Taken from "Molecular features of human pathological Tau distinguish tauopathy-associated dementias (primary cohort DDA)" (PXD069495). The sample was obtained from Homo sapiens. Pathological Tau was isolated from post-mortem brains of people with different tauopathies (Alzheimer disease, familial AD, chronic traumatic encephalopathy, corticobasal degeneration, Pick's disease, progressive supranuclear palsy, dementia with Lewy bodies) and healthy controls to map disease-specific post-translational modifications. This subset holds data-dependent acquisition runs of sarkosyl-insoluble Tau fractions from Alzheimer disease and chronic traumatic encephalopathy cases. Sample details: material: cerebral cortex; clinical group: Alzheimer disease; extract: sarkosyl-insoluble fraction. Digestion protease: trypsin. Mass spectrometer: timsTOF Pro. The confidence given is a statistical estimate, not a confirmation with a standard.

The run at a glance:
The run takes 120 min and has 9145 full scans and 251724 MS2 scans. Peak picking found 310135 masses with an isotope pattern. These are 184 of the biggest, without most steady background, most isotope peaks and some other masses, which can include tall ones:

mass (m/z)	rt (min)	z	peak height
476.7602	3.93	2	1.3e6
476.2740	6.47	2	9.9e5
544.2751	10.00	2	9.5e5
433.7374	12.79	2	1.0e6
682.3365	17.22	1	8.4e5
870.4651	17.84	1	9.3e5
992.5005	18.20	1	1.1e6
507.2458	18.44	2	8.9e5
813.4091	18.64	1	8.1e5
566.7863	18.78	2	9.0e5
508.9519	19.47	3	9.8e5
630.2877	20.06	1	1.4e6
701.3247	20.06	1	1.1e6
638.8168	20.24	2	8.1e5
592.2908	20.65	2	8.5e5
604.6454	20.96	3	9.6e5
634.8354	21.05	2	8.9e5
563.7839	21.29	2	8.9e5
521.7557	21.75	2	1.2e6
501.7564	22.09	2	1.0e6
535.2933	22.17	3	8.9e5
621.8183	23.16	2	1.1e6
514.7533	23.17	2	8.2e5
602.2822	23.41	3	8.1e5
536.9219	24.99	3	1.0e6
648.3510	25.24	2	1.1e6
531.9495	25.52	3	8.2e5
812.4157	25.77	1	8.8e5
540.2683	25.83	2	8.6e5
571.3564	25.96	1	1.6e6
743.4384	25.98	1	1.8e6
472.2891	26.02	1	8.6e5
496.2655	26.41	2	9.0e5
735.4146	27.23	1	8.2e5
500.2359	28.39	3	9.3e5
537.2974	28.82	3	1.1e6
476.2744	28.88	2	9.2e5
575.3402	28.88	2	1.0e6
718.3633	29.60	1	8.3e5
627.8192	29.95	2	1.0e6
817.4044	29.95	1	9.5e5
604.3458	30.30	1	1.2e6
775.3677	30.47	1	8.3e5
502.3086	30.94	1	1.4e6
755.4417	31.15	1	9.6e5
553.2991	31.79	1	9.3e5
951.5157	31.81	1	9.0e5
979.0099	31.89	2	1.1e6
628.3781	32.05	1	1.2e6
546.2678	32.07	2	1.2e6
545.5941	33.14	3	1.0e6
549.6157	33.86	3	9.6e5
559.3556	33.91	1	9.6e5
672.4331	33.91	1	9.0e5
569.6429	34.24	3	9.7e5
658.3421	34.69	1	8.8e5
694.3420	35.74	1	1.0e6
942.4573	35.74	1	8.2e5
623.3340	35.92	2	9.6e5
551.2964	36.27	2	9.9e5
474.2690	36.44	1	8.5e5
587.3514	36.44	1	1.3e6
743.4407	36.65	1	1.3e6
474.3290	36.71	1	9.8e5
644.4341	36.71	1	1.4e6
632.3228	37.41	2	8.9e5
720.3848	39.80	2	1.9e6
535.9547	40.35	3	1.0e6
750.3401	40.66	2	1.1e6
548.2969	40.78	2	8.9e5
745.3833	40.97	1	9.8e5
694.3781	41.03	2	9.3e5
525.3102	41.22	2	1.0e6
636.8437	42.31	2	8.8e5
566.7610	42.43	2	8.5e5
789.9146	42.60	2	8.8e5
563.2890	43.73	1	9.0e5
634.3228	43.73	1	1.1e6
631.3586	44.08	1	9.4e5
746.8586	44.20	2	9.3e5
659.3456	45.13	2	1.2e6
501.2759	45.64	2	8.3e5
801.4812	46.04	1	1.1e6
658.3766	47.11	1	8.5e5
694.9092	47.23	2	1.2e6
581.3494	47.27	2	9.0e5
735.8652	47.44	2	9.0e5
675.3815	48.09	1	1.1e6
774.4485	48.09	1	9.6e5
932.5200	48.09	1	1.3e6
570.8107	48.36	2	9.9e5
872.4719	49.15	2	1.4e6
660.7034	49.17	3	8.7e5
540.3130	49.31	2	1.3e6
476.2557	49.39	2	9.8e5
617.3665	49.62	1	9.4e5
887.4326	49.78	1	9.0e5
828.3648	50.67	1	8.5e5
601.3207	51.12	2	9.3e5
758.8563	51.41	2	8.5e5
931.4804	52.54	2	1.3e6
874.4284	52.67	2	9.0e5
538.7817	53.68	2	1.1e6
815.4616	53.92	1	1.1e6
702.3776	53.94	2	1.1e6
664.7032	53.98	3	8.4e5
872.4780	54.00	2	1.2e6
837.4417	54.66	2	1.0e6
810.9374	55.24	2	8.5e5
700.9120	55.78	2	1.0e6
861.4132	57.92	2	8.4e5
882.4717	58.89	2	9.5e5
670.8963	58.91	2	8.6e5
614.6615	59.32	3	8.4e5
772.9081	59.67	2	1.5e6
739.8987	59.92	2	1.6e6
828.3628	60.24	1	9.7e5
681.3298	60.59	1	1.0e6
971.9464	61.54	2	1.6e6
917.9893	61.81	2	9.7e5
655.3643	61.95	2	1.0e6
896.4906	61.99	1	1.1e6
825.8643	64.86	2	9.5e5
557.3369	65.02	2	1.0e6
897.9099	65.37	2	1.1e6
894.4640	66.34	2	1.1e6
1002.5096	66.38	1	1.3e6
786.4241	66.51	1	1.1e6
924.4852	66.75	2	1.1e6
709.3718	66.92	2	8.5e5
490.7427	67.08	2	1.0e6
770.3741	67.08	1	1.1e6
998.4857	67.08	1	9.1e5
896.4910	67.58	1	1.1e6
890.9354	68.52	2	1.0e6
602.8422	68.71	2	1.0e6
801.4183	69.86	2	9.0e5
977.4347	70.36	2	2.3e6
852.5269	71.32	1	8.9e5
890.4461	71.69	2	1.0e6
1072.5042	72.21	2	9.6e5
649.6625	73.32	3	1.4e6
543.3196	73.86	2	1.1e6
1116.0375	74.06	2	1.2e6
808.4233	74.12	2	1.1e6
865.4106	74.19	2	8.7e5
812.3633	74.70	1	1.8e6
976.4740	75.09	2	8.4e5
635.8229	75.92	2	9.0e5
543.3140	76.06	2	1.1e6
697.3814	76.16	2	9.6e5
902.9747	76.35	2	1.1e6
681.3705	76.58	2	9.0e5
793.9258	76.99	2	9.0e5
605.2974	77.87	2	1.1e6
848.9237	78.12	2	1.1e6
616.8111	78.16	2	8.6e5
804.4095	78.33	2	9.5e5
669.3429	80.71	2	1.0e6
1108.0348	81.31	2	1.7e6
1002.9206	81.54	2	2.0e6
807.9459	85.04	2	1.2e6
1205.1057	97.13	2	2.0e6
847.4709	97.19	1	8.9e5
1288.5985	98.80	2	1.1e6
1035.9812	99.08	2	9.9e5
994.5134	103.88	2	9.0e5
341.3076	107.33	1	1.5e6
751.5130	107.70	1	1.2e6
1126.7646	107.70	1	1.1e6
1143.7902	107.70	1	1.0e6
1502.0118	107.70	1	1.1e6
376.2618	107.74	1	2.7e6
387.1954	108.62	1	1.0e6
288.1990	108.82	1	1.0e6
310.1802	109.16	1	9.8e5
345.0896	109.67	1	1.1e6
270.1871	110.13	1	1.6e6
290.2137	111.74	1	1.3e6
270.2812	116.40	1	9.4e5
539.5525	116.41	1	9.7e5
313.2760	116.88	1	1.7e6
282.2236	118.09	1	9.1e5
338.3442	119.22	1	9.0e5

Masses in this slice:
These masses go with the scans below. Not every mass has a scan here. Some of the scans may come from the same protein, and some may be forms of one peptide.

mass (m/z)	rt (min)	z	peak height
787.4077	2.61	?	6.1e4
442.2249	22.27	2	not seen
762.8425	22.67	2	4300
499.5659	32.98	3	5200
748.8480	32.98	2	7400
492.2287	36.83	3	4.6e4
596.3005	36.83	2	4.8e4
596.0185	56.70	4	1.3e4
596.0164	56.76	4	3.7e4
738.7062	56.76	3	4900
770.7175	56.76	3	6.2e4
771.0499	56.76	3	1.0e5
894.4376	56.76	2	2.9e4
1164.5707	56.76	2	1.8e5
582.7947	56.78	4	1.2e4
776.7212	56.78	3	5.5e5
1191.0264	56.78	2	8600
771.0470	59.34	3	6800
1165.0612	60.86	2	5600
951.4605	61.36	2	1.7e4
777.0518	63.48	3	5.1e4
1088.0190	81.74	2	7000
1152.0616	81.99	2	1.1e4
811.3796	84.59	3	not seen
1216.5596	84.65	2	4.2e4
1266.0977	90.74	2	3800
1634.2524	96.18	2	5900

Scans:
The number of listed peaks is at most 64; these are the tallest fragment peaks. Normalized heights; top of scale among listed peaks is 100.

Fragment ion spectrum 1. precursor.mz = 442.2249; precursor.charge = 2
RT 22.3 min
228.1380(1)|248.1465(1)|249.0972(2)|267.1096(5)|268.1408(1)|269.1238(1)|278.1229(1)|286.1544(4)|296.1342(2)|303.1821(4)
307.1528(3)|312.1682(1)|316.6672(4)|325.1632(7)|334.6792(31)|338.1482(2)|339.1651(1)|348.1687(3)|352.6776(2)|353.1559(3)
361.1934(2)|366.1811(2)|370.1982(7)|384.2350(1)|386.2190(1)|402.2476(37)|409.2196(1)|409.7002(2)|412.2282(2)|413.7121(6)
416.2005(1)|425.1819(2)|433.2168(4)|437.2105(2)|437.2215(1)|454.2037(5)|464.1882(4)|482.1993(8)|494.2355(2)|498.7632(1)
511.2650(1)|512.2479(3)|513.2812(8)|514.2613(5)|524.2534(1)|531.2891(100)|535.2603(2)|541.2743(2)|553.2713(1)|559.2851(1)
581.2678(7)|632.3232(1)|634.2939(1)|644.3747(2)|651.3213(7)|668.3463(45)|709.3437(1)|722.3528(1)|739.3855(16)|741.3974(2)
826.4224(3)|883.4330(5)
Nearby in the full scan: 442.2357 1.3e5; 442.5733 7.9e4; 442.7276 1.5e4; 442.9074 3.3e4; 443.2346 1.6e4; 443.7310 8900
Peptide: GSAHEVQR (confidence 99%)
Labelled peaks: internal HE-18 = 249.0972 | internal HE = 267.1096 | internal SAH-18 = 278.1229 | y2-17 = 286.1544 | internal SAH = 296.1342 | y2 = 303.1821 | a4 = 325.1632 | y5^2 = 334.6792 | internal AHE = 338.1482 | b4 = 353.1559 | y6-18^2 = 361.1934 | y6^2 = 370.1982 | y3-18 = 384.2350 | y3 = 402.2476 | y7^2 = 413.7121 | internal SAHE = 425.1819 | precursor-18^2 = 433.2168 | a5 = 454.2037 | b5-18 = 464.1882 | b5 = 482.1993 | internal HEVQ = 494.2355 | y4-18 = 513.2812 | y4-17 = 514.2613 | y4 = 531.2891 | a6 = 553.2713 | b6 = 581.2678 | y5-17 = 651.3213 | y5 = 668.3463 | y6-17 = 722.3528 | y6 = 739.3855 | y7 = 826.4224 | precursor = 883.4330

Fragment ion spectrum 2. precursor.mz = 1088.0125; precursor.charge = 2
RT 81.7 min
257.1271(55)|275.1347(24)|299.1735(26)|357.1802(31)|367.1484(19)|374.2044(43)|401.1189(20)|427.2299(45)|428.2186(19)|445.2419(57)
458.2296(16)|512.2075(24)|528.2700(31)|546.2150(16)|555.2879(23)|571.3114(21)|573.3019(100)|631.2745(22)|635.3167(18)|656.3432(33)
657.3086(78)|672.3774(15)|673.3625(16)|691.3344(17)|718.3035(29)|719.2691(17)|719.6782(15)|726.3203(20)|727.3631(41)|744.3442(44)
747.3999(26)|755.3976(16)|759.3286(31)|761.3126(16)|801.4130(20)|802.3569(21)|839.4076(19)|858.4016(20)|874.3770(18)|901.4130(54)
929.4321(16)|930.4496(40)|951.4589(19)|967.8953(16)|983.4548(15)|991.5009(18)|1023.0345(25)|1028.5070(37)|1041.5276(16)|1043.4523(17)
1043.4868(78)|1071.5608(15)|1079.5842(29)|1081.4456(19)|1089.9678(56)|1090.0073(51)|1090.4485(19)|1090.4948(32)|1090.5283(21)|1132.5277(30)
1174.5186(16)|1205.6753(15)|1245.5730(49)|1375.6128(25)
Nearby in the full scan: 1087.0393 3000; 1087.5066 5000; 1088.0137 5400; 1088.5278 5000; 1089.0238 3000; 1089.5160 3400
Peptide: VAEDLESEGLMAEEVQAVQQ (confidence 99%)
Labelled peaks: y2-18 = 257.1271 | y2 = 275.1347 | internal VQA = 299.1735 | y3-17 = 357.1802 | y3 = 374.2044 | y4-18 = 427.2299 | y4-17 = 428.2186 | y4 = 445.2419 | b5 = 528.2700 | y5 = 573.3019 | b6 = 657.3086 | y6 = 672.3774 | b7-18 = 726.3203 | b7 = 744.3442 | y7 = 801.4130 | y8 = 930.4496 | b10 = 1043.4868 | y10 = 1132.5277 | b11 = 1174.5186 | b12 = 1245.5730

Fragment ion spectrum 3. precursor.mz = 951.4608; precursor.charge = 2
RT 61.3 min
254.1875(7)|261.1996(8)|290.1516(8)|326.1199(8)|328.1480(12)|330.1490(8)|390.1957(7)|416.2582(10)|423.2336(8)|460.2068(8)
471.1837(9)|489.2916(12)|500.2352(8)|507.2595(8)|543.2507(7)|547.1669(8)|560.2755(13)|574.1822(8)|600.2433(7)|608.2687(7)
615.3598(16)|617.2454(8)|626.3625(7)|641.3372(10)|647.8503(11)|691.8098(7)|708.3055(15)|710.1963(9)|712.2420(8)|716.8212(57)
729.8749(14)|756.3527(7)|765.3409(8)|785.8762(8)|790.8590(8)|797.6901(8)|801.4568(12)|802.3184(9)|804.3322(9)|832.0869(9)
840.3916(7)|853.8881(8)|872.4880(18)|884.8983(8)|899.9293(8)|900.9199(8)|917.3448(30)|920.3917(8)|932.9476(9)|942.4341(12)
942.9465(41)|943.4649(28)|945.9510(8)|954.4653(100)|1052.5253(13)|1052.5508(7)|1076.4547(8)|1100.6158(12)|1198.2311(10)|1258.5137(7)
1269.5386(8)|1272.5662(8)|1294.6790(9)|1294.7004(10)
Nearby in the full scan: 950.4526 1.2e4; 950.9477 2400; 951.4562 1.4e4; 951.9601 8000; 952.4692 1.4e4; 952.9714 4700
Peptide: NTDNYGHDLASVQALQR (confidence 99%)
Labelled peaks: y3 = 416.2582 | y5 = 615.3598 | y12^2 = 647.8503 | b13^2 = 708.3055 | y7 = 801.4568 | b7 = 802.3184 | y8 = 872.4880 | b8 = 917.3448 | precursor-17^2 = 942.9465 | y10 = 1100.6158 | b12-18 = 1269.5386 | y12 = 1294.6790

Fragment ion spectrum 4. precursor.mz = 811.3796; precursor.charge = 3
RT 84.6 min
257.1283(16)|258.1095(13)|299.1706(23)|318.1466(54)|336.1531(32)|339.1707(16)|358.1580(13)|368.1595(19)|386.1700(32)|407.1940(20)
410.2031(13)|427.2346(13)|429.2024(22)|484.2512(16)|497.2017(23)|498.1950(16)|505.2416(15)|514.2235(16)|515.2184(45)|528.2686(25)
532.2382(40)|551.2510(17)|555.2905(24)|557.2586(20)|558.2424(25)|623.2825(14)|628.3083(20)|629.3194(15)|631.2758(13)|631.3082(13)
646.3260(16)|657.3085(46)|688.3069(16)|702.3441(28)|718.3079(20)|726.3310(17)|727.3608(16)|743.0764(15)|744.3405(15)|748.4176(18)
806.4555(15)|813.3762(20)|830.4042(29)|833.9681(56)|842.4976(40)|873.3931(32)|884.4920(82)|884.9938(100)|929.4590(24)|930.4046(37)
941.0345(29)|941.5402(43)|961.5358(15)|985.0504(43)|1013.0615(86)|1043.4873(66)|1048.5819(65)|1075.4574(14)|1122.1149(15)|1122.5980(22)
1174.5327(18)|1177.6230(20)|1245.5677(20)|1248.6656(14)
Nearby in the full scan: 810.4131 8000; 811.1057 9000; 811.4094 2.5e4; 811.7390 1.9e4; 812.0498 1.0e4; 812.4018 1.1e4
Relative to scan 2, the neutral mass is about 257.11 Da heavier. The peaks in common include that scan's b5, b6, b7, b10, b11 and b12. Moved by the same mass: scan 2's y2 to 532.2382 (y4 here), y3 to 631.3082 (y5 here), y4 to 702.3441 (y6 here), y5 to 830.4042 (y7 here).
Peptide: VAEDLESEGLMAEEVQAVQQQE (confidence 99%)
Labelled peaks: y2-18 = 258.1095 | internal VQA = 299.1706 | y3-18 = 386.1700 | internal QAVQ = 427.2346 | internal AEDL = 429.2024 | internal VQQQ = 484.2512 | y4-18 = 514.2235 | y4-17 = 515.2184 | b5 = 528.2686 | y4 = 532.2382 | a6 = 629.3194 | y5 = 631.3082 | b6 = 657.3085 | y6 = 702.3441 | b7-18 = 726.3310 | b7 = 744.3405 | y7-17 = 813.3762 | y7 = 830.4042 | b8 = 873.3931 | y8 = 929.4590 | b9 = 930.4046 | b10 = 1043.4873 | b11 = 1174.5327 | b12 = 1245.5677

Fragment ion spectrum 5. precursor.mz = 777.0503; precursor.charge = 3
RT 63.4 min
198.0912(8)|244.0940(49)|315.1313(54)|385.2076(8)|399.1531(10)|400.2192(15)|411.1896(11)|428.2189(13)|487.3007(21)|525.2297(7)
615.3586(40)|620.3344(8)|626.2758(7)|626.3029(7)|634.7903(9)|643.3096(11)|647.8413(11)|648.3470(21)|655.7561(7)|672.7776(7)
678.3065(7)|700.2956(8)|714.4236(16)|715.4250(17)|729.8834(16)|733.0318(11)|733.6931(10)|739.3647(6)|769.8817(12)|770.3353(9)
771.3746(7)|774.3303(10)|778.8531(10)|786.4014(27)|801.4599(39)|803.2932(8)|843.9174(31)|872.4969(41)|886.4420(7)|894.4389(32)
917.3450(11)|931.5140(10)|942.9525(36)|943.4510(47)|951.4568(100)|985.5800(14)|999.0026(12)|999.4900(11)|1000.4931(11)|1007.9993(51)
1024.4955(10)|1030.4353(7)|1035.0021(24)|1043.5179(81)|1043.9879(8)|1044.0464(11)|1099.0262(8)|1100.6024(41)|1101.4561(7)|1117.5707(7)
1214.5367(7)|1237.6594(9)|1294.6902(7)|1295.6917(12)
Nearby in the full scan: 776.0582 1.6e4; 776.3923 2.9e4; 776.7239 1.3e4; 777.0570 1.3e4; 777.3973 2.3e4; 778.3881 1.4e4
Against scan 3, this peptide measures about 427.22 Da heavier. The peaks in common include that scan's y5, y7, y8, y10, y12 and y12^2.
Peptide: N(+0.98)QALNTDNYGHDLASVQALQR (confidence 55%); NQ(+0.98)ALNTDNYGHDLASVQALQR (confidence 45%)
These differ only in where the modification sits.
Labelled peaks under the best match: b2 = 244.0940 | b3 = 315.1313 | a4 = 400.2192 | b4-17 = 411.1896 | b4 = 428.2189 | y4 = 487.3007 | b5-17 = 525.2297 | y5 = 615.3586 | b6-17 = 626.2758 | b6 = 643.3096 | y12^2 = 647.8413 | b12^2 = 672.7776 | y6 = 714.4236 | precursor-17^3 = 771.3746 | y14^2 = 786.4014 | y7 = 801.4599 | y15^2 = 843.9174 | y8 = 872.4969 | y16^2 = 894.4389 | y17-17^2 = 942.9525 | y17-17^2+i = 943.4510 | y17^2 = 951.4568 | y9 = 985.5800 | y18-18^2 = 999.0026 | y18-17^2 = 999.4900 | y18^2 = 1007.9993 | y19-17^2 = 1035.0021 | y19^2 = 1043.5179 | y20-17^2 = 1099.0262 | y10 = 1100.6024 | y11 = 1237.6594 | y12 = 1294.6902

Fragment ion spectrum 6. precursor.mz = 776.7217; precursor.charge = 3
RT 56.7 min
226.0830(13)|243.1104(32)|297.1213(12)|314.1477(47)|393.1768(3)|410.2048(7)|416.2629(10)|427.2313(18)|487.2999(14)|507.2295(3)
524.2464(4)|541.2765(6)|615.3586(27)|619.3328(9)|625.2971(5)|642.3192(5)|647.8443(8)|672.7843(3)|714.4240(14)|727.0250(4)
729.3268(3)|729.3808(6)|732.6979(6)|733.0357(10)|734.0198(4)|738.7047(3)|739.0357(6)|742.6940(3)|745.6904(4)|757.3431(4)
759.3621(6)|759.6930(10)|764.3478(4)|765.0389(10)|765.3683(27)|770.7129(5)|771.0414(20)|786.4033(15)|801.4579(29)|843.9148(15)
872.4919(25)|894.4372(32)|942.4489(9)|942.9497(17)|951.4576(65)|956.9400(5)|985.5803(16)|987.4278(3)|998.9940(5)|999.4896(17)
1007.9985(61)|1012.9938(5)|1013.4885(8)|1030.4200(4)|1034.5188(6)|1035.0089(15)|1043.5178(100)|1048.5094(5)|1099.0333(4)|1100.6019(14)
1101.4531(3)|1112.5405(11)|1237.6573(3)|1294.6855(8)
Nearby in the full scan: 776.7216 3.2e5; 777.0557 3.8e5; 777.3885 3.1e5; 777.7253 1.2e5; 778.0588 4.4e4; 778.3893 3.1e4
Relative to scan 3, the neutral mass is about 426.24 Da heavier. Shared peaks include that scan's y3, y5, y7, y8, y10, y12 and y12^2.
Peptide: NQALNTDNYGHDLASVQALQR (confidence 99%)
Labelled peaks: b2-17 = 226.0830 | b2 = 243.1104 | b3-17 = 297.1213 | b3 = 314.1477 | b4-17 = 410.2048 | y3 = 416.2629 | b4 = 427.2313 | y4 = 487.2999 | b5-17 = 524.2464 | b5 = 541.2765 | y5 = 615.3586 | y11^2 = 619.3328 | b6-17 = 625.2971 | b6 = 642.3192 | y12^2 = 647.8443 | y6 = 714.4240 | y13^2 = 729.3808 | y20^3 = 738.7047 | y20^3+i = 739.0357 | b7 = 757.3431 | b14^2 = 764.3478 | precursor-18^3 = 770.7129 | precursor-17^3 = 771.0414 | y14^2 = 786.4033 | y7 = 801.4579 | y15^2 = 843.9148 | y8 = 872.4919 | y16^2 = 894.4372 | y17-18^2 = 942.4489 | y17-17^2 = 942.9497 | y17^2 = 951.4576 | b18^2 = 956.9400 | y9 = 985.5803 | y18-18^2 = 998.9940 | y18-17^2 = 999.4896 | y18^2 = 1007.9985 | b19^2 = 1013.4885 | y19-18^2 = 1034.5188 | y19-17^2 = 1035.0089 | y19^2 = 1043.5178 | y20-17^2 = 1099.0333 | y10 = 1100.6019 | y11 = 1237.6573 | y12 = 1294.6855

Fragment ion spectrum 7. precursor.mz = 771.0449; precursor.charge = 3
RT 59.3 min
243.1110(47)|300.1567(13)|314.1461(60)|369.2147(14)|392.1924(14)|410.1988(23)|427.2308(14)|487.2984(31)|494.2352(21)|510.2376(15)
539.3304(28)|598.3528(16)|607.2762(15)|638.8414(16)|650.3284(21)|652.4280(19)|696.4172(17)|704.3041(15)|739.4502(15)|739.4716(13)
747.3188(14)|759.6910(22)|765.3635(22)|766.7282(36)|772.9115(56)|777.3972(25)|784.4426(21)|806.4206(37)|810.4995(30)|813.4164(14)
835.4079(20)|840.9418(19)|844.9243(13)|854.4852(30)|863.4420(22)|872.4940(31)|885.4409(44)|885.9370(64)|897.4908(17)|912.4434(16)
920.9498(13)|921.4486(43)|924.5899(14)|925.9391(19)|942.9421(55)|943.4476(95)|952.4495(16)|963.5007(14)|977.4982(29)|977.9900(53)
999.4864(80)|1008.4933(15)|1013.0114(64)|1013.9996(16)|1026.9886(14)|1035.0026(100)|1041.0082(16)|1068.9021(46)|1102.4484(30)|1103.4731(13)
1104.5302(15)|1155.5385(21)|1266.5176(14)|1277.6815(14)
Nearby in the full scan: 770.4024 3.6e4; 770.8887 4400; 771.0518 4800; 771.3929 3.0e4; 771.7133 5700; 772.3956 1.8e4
Peptide: NQALNTDN(-17.03)YGHDLASVQALQR (confidence 35%); anything else (confidence 65%)
Labelled peaks: b2 = 243.1110 | internal DLA = 300.1567 | b3 = 314.1461 | b4-17 = 410.1988 | b4 = 427.2308 | y4 = 487.2984 | y12-18^2 = 638.8414 | b14-17^2 = 747.3188 | precursor-17^3 = 765.3635 | y7-17 = 784.4426 | y15^2 = 835.4079 | y8-18 = 854.4852 | y8 = 872.4940 | y16^2 = 885.9370 | y17^2 = 942.9421 | y17^2+i = 943.4476 | y18^2 = 999.4864 | y19^2 = 1035.0026

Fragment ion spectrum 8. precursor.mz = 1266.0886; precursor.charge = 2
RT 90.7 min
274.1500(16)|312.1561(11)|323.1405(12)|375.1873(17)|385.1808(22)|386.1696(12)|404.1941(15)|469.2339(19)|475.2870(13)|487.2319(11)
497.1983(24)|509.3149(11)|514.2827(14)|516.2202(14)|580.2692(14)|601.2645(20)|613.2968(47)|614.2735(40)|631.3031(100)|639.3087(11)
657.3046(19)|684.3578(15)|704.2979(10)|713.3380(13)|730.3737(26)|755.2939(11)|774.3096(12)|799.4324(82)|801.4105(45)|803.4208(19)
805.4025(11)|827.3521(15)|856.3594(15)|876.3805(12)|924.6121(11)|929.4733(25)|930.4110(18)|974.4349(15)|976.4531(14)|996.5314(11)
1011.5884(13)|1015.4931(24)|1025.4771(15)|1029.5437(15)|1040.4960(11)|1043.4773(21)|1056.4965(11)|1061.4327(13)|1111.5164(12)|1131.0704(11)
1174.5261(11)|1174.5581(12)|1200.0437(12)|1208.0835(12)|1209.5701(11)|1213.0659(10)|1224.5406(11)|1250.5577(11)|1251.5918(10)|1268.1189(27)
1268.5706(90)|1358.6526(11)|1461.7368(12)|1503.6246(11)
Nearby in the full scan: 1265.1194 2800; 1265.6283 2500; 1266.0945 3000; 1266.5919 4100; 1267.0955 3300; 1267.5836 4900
Relative to scan 4, the neutral mass is about 99.05 Da heavier. The peaks in common include scan 4's b6, b9, b10 and b11.
Peptide: VAEDLESEGLMAEEVQAVQQQEV (confidence 90%)
Labelled peaks: y3 = 375.1873 | internal QQQ = 385.1808 | internal QQE = 386.1696 | y5-18 = 613.2968 | y5-17 = 614.2735 | y5 = 631.3031 | b6-18 = 639.3087 | b6 = 657.3046 | y6-17 = 713.3380 | y6 = 730.3737 | y7 = 801.4105 | y8 = 929.4733 | b9 = 930.4110 | a10 = 1015.4931 | b10-18 = 1025.4771 | b10 = 1043.4773 | b11 = 1174.5261 | b14 = 1503.6246

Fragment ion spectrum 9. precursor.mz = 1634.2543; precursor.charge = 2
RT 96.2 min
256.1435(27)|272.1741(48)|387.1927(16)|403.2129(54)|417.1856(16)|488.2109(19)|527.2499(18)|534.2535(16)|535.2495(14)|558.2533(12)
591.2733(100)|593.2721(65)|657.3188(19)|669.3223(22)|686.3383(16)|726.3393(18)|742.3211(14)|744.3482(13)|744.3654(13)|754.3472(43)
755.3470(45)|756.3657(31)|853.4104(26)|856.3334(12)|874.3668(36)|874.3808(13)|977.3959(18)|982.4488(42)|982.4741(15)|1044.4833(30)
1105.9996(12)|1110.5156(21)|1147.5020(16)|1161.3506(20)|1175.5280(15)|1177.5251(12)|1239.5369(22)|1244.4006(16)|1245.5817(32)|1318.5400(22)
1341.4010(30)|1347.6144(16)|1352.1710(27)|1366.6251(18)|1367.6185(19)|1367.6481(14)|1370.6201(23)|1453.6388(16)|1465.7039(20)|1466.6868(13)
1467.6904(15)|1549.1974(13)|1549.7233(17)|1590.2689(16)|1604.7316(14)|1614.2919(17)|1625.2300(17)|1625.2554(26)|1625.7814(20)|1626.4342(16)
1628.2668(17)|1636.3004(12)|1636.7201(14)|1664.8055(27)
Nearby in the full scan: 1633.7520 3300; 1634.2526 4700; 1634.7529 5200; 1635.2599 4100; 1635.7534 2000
Peptide: VAEDLESEGLMAEEVQAVQQQEVYGMMPR selected as M+1 (confidence 45%); VAEDLESEGLMAEEVQAVQQ(+0.98)QEVYGMMPR (confidence 10%); anything else (confidence 45%)
Deamidation and a 13C precursor both add about 1 Da.
Labelled peaks under the best match: y2 = 272.1741 | internal SEGL = 387.1927 | y3 = 403.2129 | y4 = 534.2535 | y5 = 591.2733 | b6 = 657.3188 | b7-18 = 726.3393 | b7 = 744.3482 | y6 = 754.3472 | y6+i = 755.3470 | y7 = 853.4104 | y8 = 982.4488 | y9 = 1110.5156 | b12 = 1245.5817 | y11 = 1366.6251 | y11+i = 1367.6185 | y12 = 1465.7039 | precursor-17^2 = 1625.2300 | y14 = 1664.8055

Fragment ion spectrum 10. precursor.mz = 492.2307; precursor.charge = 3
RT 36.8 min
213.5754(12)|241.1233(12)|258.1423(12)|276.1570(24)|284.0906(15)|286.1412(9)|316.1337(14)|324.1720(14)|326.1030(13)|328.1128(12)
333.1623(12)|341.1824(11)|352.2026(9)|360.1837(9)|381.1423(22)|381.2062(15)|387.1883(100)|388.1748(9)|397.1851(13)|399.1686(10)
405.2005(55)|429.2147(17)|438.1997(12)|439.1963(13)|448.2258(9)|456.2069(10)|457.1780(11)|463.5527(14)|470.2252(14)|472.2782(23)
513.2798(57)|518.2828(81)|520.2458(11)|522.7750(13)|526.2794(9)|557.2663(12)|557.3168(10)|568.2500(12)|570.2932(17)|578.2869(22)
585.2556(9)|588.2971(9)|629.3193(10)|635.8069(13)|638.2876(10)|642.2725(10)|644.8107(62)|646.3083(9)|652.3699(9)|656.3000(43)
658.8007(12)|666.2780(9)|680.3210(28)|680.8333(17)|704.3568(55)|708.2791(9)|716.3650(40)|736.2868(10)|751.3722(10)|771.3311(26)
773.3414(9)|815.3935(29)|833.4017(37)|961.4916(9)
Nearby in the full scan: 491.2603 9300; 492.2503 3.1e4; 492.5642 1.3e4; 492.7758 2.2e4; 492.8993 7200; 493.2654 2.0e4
Peptide: DADET(-18.01)KEWIEEK (confidence 70%); DAD(-18.01)ETKEWIEEK (confidence 10%); anything else (confidence 20%)
These differ only in where the modification sits.
Labelled peaks under the best match: y2-18 = 258.1423 | y2 = 276.1570 | b3-18 = 284.0906 | internal DET(-18.01) = 328.1128 | internal ET(-18.01)K = 341.1824 | y3-18 = 387.1883 | y3-17 = 388.1748 | y3 = 405.2005 | internal EWI = 429.2147 | internal DET(-18.01)K = 456.2069 | internal ET(-18.01)KE = 470.2252 | y4 = 518.2828 | y8^2 = 522.7750 | y9-18^2 = 578.2869 | y10-18^2 = 635.8069 | b6 = 642.2725 | y10^2 = 644.8107 | y11^2 = 680.3210 | y5 = 704.3568 | y6-18 = 815.3935 | y6 = 833.4017 | y7 = 961.4916

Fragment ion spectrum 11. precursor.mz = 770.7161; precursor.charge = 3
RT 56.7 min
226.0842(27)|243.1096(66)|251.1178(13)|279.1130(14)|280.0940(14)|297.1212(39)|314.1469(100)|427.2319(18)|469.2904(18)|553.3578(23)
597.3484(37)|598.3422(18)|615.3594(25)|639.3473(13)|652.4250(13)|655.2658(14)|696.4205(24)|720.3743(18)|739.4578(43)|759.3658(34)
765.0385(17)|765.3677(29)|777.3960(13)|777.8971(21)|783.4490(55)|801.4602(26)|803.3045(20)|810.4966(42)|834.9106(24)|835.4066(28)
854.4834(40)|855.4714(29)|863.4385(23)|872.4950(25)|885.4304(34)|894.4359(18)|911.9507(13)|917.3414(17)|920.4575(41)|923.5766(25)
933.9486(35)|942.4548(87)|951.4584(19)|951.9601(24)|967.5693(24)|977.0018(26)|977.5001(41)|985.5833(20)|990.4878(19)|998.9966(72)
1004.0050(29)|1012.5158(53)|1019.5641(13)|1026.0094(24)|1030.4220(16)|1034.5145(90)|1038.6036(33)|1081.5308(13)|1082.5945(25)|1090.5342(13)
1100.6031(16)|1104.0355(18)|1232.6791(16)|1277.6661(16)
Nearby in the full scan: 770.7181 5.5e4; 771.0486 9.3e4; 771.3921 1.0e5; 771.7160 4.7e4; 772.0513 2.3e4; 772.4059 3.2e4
Peptide: not identified

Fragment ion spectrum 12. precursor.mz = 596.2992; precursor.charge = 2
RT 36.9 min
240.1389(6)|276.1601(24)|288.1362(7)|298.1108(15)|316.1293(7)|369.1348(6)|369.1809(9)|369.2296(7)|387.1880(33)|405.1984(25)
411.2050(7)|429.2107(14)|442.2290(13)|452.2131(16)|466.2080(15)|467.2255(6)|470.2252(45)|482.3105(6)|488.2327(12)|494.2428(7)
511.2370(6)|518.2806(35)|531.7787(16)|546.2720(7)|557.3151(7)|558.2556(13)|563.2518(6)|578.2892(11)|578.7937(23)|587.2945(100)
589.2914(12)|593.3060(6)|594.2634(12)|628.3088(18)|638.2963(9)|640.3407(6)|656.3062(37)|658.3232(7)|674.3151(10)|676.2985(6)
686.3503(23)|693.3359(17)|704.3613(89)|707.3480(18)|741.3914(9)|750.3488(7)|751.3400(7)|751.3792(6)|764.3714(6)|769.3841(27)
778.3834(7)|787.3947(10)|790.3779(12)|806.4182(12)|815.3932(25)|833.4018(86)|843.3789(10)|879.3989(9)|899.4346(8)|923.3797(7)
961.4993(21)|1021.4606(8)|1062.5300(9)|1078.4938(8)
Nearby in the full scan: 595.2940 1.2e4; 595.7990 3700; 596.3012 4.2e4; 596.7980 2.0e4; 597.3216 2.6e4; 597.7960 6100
Peptide: ETKEWIEEK (confidence 99%)
Labelled peaks: y2 = 276.1601 | internal EW-28 = 288.1362 | internal EW = 316.1293 | y3-18 = 387.1880 | y3 = 405.1984 | internal EWI-18 = 411.2050 | internal EWI = 429.2107 | b4-18 = 470.2252 | b4 = 488.2327 | y4 = 518.2806 | y8^2 = 531.7787 | internal EWIE = 558.2556 | precursor-18^2 = 587.2945 | b5-18 = 656.3062 | b5 = 674.3151 | y5-18 = 686.3503 | y5 = 704.3613 | b6-18 = 769.3841 | b6 = 787.3947 | y6-18 = 815.3932 | y6 = 833.4018 | y7 = 961.4993 | y8 = 1062.5300

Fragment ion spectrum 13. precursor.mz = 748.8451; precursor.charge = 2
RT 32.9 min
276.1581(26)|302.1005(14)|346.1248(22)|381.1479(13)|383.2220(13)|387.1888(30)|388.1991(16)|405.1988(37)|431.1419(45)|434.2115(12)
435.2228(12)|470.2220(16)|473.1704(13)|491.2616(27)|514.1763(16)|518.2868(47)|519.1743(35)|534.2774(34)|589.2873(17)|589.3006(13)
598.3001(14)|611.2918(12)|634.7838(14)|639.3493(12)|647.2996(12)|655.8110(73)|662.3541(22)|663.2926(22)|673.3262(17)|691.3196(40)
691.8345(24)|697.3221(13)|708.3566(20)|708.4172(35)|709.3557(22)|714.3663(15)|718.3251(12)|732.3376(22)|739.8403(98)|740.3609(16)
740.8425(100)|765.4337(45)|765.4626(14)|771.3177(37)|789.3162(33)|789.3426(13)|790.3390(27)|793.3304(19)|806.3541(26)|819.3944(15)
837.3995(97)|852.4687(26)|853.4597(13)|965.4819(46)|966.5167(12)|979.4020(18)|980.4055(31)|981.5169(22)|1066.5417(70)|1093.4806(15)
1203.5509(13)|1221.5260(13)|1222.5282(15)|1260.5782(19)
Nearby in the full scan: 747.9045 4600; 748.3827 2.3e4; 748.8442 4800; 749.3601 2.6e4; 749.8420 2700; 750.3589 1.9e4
Against scan 12, the neutral mass is about 305.09 Da heavier. The peaks in common include that scan's y2, y3 and y4. Moved by the same mass: that scan's b5 to 979.4020 (b8 here).
Peptide: DADETKEW(+3.99)IEEK (confidence 90%)
Labelled peaks: y2 = 276.1581 | b3 = 302.1005 | internal DET = 346.1248 | y3-18 = 387.1888 | y3 = 405.1988 | b4 = 431.1419 | b5-18 = 514.1763 | y4 = 518.2868 | y9-18^2 = 589.2873 | y9^2 = 598.3001 | y10-17^2 = 647.2996 | y10^2 = 655.8110 | y11^2 = 691.3196 | y5 = 708.3566 | precursor-18^2 = 739.8403 | b7-18 = 771.3177 | b7 = 789.3162 | y6-18 = 819.3944 | y6 = 837.3995 | y7 = 965.4819 | b8 = 979.4020 | y8 = 1066.5417 | b10 = 1221.5260 | b10+i = 1222.5282

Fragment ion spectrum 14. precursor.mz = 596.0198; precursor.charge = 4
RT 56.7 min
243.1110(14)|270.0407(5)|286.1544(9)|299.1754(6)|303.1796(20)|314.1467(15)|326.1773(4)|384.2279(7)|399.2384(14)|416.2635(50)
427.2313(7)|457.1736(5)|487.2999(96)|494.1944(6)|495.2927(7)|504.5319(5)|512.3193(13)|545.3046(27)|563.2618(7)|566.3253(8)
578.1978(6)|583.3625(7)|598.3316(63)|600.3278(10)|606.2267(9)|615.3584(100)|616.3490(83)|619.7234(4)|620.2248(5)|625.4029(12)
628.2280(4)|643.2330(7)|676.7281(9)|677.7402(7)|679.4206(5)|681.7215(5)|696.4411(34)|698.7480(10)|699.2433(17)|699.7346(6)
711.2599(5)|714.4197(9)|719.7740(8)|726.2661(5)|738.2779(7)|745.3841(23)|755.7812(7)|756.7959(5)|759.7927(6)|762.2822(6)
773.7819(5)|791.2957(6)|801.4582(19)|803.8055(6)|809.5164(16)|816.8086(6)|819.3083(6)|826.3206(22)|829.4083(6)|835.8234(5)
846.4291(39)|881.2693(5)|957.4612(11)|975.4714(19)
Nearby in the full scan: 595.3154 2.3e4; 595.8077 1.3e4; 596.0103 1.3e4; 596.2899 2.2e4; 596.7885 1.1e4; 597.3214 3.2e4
Compared with scan 6, the neutral mass is about 52.91 Da heavier. Recurring here: that scan's b2, b3, b4, y3, y4, y5, y6 and y7.
Peptide: NQALNTDNYGHDLASVQALQR with an iron(III) ion in place of three protons (+52.911 Da); the site is not settled (confidence 90%)
Labelled peaks: b2 = 243.1110 | a3 = 286.1544 | y2 = 303.1796 | b3 = 314.1467 | y3-17 = 399.2384 | y3 = 416.2635 | b4 = 427.2313 | y4 = 487.2999 | y5-17 = 598.3316 | y5 = 615.3584 | b12^2 = 698.7480 | y6 = 714.4197 | y7 = 801.4582

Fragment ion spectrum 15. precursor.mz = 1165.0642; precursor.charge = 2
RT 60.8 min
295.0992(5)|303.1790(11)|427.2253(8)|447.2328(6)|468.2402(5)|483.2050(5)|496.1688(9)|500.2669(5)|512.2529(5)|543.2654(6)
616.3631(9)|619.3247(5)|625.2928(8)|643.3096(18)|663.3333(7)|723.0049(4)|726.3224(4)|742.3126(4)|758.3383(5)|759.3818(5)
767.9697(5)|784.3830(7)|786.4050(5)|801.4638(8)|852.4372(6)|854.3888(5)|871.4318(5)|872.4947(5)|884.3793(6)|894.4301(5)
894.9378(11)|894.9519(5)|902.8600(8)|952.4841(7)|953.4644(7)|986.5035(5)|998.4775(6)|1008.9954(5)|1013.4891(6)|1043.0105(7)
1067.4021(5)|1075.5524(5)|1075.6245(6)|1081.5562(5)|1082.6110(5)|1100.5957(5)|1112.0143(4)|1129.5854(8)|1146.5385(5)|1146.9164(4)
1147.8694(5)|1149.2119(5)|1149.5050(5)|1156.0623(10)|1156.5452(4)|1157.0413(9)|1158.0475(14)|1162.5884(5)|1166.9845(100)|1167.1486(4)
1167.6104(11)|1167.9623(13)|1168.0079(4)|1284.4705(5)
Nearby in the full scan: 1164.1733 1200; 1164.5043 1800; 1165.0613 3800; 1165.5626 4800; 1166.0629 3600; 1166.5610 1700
Peptide: N(+0.98)QALNTDNYGHDLASVQALQR (confidence 40%); NQALN(+0.98)TDNYGHDLASVQALQR (confidence 15%); anything else (confidence 45%)
These differ only in where the modification sits.
Labelled peaks under the best match: y2 = 303.1790 | y11^2 = 619.3247 | b6-18 = 625.2928 | b6 = 643.3096 | b7 = 758.3383 | y14^2 = 786.4050 | y7 = 801.4638 | y8 = 872.4947 | y16^2 = 894.4301 | y16^2+i = 894.9378 | y10-18 = 1082.6110 | y10 = 1100.5957 | precursor-18^2 = 1156.0623 | precursor-17^2 = 1156.5452 | precursor-17^2+i = 1157.0413

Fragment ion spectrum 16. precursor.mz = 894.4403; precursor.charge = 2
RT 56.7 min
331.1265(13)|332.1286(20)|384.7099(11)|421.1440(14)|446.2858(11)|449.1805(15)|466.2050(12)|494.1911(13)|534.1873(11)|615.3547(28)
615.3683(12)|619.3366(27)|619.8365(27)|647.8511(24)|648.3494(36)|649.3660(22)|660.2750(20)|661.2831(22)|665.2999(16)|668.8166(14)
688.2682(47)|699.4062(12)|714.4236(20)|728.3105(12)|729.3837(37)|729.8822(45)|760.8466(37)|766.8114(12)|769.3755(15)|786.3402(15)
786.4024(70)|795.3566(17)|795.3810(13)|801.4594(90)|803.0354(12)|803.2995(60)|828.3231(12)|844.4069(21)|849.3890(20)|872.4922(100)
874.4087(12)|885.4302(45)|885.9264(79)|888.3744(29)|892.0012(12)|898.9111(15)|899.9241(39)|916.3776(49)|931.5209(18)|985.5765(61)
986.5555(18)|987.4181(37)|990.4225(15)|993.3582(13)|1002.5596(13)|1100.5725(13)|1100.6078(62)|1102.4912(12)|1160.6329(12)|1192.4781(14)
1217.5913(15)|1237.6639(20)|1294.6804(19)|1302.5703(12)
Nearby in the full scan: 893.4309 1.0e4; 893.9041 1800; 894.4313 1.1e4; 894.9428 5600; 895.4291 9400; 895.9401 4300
Compared with scan 3, this peptide measures about 114.04 Da lighter. Shared peaks include scan 3's y5, y7, y8, y10, y12 and y12^2. Moved by the same mass: scan 3's b7 to 688.2682 (b6 here), b8 to 803.2995 (b7 here).
Peptide: TDNYGHDLASVQALQR (confidence 99%)
Labelled peaks: b3 = 331.1265 | b4 = 494.1911 | b5-17 = 534.1873 | y5 = 615.3547 | y11^2 = 619.3366 | y11^2+i = 619.8365 | y12^2 = 647.8511 | y12^2+i = 648.3494 | a6 = 660.2750 | b6 = 688.2682 | y6 = 714.4236 | y13^2 = 729.3837 | y13^2+i = 729.8822 | y14^2 = 786.4024 | y7 = 801.4594 | b7 = 803.2995 | y8 = 872.4922 | precursor-18^2 = 885.4302 | precursor-17^2 = 885.9264 | b8 = 916.3776 | y9 = 985.5765 | b9 = 987.4181 | y10 = 1100.6078 | y11 = 1237.6639 | y12 = 1294.6804

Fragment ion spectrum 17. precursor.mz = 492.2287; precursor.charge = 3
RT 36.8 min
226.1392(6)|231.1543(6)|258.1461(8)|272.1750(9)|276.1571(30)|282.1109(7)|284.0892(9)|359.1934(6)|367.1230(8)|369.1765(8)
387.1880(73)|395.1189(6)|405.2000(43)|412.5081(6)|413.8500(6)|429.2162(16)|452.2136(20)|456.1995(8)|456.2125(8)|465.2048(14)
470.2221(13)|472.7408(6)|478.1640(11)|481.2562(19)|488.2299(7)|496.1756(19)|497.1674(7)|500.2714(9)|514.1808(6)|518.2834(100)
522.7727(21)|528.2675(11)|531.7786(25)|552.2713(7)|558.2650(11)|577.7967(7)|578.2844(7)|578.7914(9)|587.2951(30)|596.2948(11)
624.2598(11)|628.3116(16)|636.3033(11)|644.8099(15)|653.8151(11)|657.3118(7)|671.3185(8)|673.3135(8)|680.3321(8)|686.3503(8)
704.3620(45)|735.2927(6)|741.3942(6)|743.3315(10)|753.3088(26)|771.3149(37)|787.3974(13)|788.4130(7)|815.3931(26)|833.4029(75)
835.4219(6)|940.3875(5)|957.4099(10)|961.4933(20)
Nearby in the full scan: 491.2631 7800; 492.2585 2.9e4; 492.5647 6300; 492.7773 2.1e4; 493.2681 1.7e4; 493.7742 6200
Peptide: DADE(-18.01)TKEWIEEK (confidence 40%); DADET(-18.01)KEWIEEK (confidence 25%); DAD(-18.01)ETKEWIEEK (confidence 20%); anything else (confidence 15%)
These differ only in where the modification sits.
Labelled peaks under the best match: y2-18 = 258.1461 | y2 = 276.1571 | b3-18 = 284.0892 | internal TKE = 359.1934 | y3-18 = 387.1880 | b4-18 = 395.1189 | y3 = 405.2000 | internal EWI = 429.2162 | internal DE(-18.01)TK = 456.2125 | y7-17^2 = 472.7408 | y7^2 = 481.2562 | b5-18 = 496.1756 | y4-18 = 500.2714 | b5 = 514.1808 | y4 = 518.2834 | y8-18^2 = 522.7727 | y8^2 = 531.7786 | y9-18^2 = 578.2844 | y9-18^2+i = 578.7914 | y9^2 = 587.2951 | b6-18 = 624.2598 | y10-17^2 = 636.3033 | y10^2 = 644.8099 | y11-18^2 = 671.3185 | y11^2 = 680.3321 | y5-18 = 686.3503 | y5 = 704.3620 | b7-18 = 753.3088 | b7 = 771.3149 | y6-18 = 815.3931 | y6 = 833.4029 | b8 = 957.4099 | y7 = 961.4933

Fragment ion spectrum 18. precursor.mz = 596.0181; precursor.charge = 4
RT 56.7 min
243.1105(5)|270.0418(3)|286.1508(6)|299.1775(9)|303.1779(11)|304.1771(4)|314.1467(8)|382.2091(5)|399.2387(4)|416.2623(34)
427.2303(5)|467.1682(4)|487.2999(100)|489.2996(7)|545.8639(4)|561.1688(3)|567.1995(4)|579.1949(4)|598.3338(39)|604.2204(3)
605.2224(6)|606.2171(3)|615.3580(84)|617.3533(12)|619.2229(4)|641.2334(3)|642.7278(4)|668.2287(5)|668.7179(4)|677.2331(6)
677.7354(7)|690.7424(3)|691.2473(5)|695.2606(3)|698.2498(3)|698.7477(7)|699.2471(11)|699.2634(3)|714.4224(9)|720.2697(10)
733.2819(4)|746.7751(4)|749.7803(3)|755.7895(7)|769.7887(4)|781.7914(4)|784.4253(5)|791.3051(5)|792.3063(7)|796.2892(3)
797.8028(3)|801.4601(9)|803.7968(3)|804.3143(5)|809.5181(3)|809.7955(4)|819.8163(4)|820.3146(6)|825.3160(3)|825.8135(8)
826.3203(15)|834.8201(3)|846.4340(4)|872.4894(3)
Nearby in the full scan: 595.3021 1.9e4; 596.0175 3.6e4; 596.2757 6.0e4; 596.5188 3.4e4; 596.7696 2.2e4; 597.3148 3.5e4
Same precursor as scan 14 and at about the same time. The peaks in common include that scan's b4, b12^2, y2, y3, y4, y5, y6 and y7.
Peptide: NQALNTDNYGHDLASVQALQR and an iron(III) ion in place of three protons (+52.911 Da), position not fixed by the fragments (confidence 90%)
Labelled peaks: b2 = 243.1105 | a3 = 286.1508 | y2 = 303.1779 | b3 = 314.1467 | y3-17 = 399.2387 | y3 = 416.2623 | b4 = 427.2303 | y4 = 487.2999 | y5-17 = 598.3338 | y5 = 615.3580 | b11^2 = 641.2334 | b12^2 = 698.7477 | b12^2+i = 699.2471 | y6 = 714.4224 | b13-17^2 = 746.7751 | b14-18^2 = 781.7914 | y7-17 = 784.4253 | y7 = 801.4601 | b15-18^2 = 825.3160 | y8 = 872.4894

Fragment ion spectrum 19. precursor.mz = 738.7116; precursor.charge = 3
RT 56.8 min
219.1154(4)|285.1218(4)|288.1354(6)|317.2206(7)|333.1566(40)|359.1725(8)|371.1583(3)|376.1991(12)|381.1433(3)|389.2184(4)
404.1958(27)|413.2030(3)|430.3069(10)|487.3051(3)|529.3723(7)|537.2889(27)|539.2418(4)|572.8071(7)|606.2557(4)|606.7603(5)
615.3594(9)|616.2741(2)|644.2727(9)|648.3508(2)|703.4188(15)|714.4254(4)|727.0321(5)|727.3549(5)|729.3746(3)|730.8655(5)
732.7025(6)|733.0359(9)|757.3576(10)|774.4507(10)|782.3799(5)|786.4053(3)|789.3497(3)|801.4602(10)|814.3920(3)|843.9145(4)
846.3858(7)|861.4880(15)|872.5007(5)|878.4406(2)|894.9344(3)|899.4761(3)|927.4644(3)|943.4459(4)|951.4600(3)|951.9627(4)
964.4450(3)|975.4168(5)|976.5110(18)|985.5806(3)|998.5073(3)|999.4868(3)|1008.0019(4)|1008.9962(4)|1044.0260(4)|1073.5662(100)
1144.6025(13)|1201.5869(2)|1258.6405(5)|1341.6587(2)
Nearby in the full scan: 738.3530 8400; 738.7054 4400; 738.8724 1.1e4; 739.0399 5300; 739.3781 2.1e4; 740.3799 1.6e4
Compared with scan 6, the neutral mass is about 114.03 Da lighter. The two peak together, so the shorter may have broken off the longer in the ion source. The peaks in common include that scan's y7, y8, y9, y13^2, y14^2, y15^2, y17^2 and y18^2.
Peptide: QALNTDNYGHDLASVQALQR (confidence 99%)
Labelled peaks: y4 = 487.3051 | b11-18^2 = 606.2557 | b11-18^2+i = 606.7603 | y5 = 615.3594 | y6 = 714.4254 | y13^2 = 729.3746 | precursor-18^3 = 732.7025 | precursor-17^3 = 733.0359 | b7 = 757.3576 | y14^2 = 786.4053 | y7 = 801.4602 | y15^2 = 843.9145 | y8 = 872.5007 | y17^2 = 951.4600 | y17^2+i = 951.9627 | y9 = 985.5806 | y18-17^2 = 999.4868 | y18^2 = 1008.0019

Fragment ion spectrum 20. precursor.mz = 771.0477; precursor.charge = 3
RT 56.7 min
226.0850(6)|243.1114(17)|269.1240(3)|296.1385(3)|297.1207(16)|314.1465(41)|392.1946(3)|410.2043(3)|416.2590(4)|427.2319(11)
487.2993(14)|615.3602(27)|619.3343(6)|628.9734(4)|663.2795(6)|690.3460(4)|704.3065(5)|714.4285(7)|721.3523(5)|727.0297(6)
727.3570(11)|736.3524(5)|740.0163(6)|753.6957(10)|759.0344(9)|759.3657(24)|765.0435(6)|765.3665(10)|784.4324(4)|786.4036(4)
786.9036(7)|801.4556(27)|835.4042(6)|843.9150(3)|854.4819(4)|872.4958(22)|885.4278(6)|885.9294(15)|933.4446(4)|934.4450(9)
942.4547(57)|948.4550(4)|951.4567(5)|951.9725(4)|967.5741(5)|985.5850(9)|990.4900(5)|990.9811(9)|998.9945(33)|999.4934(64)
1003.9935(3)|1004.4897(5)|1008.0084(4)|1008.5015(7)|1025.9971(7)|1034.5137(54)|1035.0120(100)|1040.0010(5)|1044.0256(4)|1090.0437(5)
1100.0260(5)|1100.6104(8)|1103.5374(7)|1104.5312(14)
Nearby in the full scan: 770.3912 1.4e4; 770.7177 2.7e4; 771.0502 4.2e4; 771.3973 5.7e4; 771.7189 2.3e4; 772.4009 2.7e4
Peptide: unidentified

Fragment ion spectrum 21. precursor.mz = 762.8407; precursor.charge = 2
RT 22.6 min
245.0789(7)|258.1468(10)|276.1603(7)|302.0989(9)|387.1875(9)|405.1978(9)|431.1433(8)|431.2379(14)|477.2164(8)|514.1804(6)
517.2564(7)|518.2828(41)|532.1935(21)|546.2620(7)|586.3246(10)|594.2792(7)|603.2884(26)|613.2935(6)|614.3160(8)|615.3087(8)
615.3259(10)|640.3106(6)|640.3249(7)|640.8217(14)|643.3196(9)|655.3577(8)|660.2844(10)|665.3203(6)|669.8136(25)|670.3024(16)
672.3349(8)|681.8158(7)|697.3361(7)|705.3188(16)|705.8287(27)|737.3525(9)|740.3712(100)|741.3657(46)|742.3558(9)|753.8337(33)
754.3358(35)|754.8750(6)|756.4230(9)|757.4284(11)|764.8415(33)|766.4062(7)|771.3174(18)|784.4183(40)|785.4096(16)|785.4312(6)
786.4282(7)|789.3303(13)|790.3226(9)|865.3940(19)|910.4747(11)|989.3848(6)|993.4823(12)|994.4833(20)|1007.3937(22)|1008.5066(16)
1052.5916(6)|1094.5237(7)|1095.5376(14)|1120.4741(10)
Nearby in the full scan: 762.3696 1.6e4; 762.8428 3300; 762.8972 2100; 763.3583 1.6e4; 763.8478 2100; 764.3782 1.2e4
Relative to scan 13, the neutral mass is about 27.99 Da heavier. Recurring here: scan 13's b3, b4, b7, y2, y3 and y4. Moved by the same mass, divided by the ion's charge: scan 13's b8 to 1007.3937, y6 to 865.3940, y7 to 993.4823, y8 to 1094.5237, y10^2 to 669.8136.
Peptide: DADETKEW(+31.99)IEEK (confidence 90%)
Labelled peaks: y2-18 = 258.1468 | y2 = 276.1603 | b3 = 302.0989 | y3-18 = 387.1875 | y3 = 405.1978 | b4 = 431.1433 | b5-18 = 514.1804 | y4 = 518.2828 | b5 = 532.1935 | y9-18^2 = 603.2884 | b6 = 660.2844 | y10^2 = 669.8136 | y11^2 = 705.3188 | precursor-18^2 = 753.8337 | precursor-17^2 = 754.3358 | b7-18 = 771.3174 | b7 = 789.3303 | y6 = 865.3940 | b8-18 = 989.3848 | y7 = 993.4823 | b8 = 1007.3937 | y8 = 1094.5237 | b9 = 1120.4741

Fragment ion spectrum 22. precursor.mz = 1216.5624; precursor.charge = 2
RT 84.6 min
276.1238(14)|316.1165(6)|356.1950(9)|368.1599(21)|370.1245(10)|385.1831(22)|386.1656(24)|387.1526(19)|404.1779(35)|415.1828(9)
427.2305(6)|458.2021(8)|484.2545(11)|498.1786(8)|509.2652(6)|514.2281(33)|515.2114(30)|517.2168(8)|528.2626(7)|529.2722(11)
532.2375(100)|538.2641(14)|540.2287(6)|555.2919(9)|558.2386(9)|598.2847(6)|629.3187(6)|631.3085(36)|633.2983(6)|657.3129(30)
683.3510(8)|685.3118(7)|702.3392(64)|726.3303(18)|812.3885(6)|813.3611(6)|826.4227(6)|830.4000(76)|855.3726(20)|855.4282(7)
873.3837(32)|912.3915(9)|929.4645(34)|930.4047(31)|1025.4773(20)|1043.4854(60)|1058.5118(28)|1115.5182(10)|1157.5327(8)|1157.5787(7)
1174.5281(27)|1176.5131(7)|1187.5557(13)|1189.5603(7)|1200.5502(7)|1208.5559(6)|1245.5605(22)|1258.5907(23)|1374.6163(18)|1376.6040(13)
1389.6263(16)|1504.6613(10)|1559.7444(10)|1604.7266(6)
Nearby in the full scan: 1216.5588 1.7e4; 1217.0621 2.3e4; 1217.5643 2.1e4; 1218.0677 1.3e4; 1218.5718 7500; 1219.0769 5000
The same neutral mass as scan 4, in a different charge state and at about the same time. Shared peaks include scan 4's b10, b11, b12, y4, y5, y6, y7 and y8.
Peptide: VAEDLESEGLMAEEVQAVQQQE (confidence 99%)
Labelled peaks: y2 = 276.1238 | internal AED = 316.1165 | internal VQQ = 356.1950 | internal QQQ = 385.1831 | y3-18 = 386.1656 | y3-17 = 387.1526 | y3 = 404.1779 | b4 = 415.1828 | internal QAVQ = 427.2305 | internal VQQQ = 484.2545 | y4-18 = 514.2281 | y4-17 = 515.2114 | b5 = 528.2626 | y4 = 532.2375 | a6 = 629.3187 | y5 = 631.3085 | b6 = 657.3129 | y6-17 = 685.3118 | y6 = 702.3392 | b7-18 = 726.3303 | y7-18 = 812.3885 | y7-17 = 813.3611 | y7 = 830.4000 | b8-18 = 855.3726 | b8 = 873.3837 | b9-18 = 912.3915 | y8 = 929.4645 | b9 = 930.4047 | b10-18 = 1025.4773 | b10 = 1043.4854 | y9 = 1058.5118 | b11 = 1174.5281 | y10 = 1187.5557 | b12 = 1245.5605 | y11 = 1258.5907 | b13 = 1374.6163 | y12 = 1389.6263 | y14 = 1559.7444

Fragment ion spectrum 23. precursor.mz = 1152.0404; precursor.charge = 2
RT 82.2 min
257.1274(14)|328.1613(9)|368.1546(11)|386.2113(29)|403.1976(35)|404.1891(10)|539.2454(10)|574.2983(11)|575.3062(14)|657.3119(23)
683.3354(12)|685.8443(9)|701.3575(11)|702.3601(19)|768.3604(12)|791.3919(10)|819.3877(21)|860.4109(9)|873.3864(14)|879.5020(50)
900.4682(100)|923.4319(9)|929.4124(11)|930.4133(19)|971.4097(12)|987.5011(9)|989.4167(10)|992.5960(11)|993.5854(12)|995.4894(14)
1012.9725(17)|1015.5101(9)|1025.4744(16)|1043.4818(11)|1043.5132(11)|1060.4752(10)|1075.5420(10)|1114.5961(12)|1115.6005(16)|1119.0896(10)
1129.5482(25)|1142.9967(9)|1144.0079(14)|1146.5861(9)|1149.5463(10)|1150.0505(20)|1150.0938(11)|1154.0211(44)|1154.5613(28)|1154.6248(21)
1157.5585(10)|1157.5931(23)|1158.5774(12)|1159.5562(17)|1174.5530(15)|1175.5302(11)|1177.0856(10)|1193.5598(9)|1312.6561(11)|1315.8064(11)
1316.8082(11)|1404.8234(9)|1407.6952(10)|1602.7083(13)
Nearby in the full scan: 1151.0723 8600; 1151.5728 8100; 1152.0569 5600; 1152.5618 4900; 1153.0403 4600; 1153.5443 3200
Compared with scan 2, this peptide measures about 128.06 Da heavier. The peaks in common include scan 2's b6 and b10. Moved by the same mass: that scan's y2 to 403.1976 (y3 here), y5 to 701.3575 (y6 here).
Peptide: VAEDLESEGLMAEEVQAVQQQ (confidence 85%); anything else (confidence 15%)
Labelled peaks: y2-18 = 257.1274 | y3 = 403.1976 | b6 = 657.3119 | y6 = 701.3575 | b8 = 873.3864 | b9 = 930.4133 | b10-18 = 1025.4744 | b10 = 1043.4818 | y10 = 1129.5482 | b11 = 1174.5530 | b15 = 1602.7083

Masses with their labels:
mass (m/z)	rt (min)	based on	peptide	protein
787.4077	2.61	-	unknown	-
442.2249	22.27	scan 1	GSAHEVQR	SPTAN1
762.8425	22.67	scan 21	DADETKEW(+31.99)IEEK	SPTAN1
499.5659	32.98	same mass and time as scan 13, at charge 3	DADETKEW(+3.99)IEEK	SPTAN1
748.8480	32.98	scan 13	DADETKEW(+3.99)IEEK	SPTAN1
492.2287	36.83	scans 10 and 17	DADET(-18.01)KEWIEEK (site uncertain)	SPTAN1
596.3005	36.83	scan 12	ETKEWIEEK	SPTAN1
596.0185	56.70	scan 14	NQALNTDNYGHDLASVQALQR with an iron(III) ion in place of three protons (+52.911 Da) (unlocalised)	SPTAN1
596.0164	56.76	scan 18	NQALNTDNYGHDLASVQALQR, carrying an iron(III) ion in place of three protons (+52.911 Da) at an undetermined site	SPTAN1
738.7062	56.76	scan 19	QALNTDNYGHDLASVQALQR	SPTAN1
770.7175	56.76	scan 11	unknown	-
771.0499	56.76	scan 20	unknown	-
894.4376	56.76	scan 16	TDNYGHDLASVQALQR	SPTAN1
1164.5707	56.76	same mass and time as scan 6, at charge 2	NQALNTDNYGHDLASVQALQR	SPTAN1
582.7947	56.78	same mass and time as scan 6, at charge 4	NQALNTDNYGHDLASVQALQR	SPTAN1
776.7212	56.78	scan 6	NQALNTDNYGHDLASVQALQR	SPTAN1
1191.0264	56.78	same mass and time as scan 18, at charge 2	NQALNTDNYGHDLASVQALQR with an iron(III) ion in place of three protons (+52.911 Da); the site is not settled	SPTAN1
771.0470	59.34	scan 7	NQALNTDN(-17.03)YGHDLASVQALQR (only a guess)	SPTAN1, if the peptide is right
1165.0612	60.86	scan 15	N(+0.98)QALNTDNYGHDLASVQALQR (only a guess)	SPTAN1, if the peptide is right
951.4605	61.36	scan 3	NTDNYGHDLASVQALQR	SPTAN1
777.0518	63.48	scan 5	N(+0.98)QALNTDNYGHDLASVQALQR (site uncertain)	SPTAN1
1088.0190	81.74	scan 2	VAEDLESEGLMAEEVQAVQQ	SPTAN1
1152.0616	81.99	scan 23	VAEDLESEGLMAEEVQAVQQQ	SPTAN1
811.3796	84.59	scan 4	VAEDLESEGLMAEEVQAVQQQE	SPTAN1
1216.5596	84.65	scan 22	VAEDLESEGLMAEEVQAVQQQE	SPTAN1
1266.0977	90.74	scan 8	VAEDLESEGLMAEEVQAVQQQEV	SPTAN1
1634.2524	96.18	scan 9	VAEDLESEGLMAEEVQAVQQQEVYGMMPR selected as M+1 (only a guess)	SPTAN1, if the peptide is right

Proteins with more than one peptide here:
- Scans 1, 2, 3, 4, 5, 6, 8, 10, 12, 13, 14, 16, 17, 18, 19, 21, 22 and 23: 11 peptides of Spectrin alpha chain, non-erythrocytic 1 (SPTAN1, Q13813). These scans cover residues 1153-1175, 1230-1237 and 1241-1273 of its 2472 residues. Scans 7, 9 and 15 may belong here too.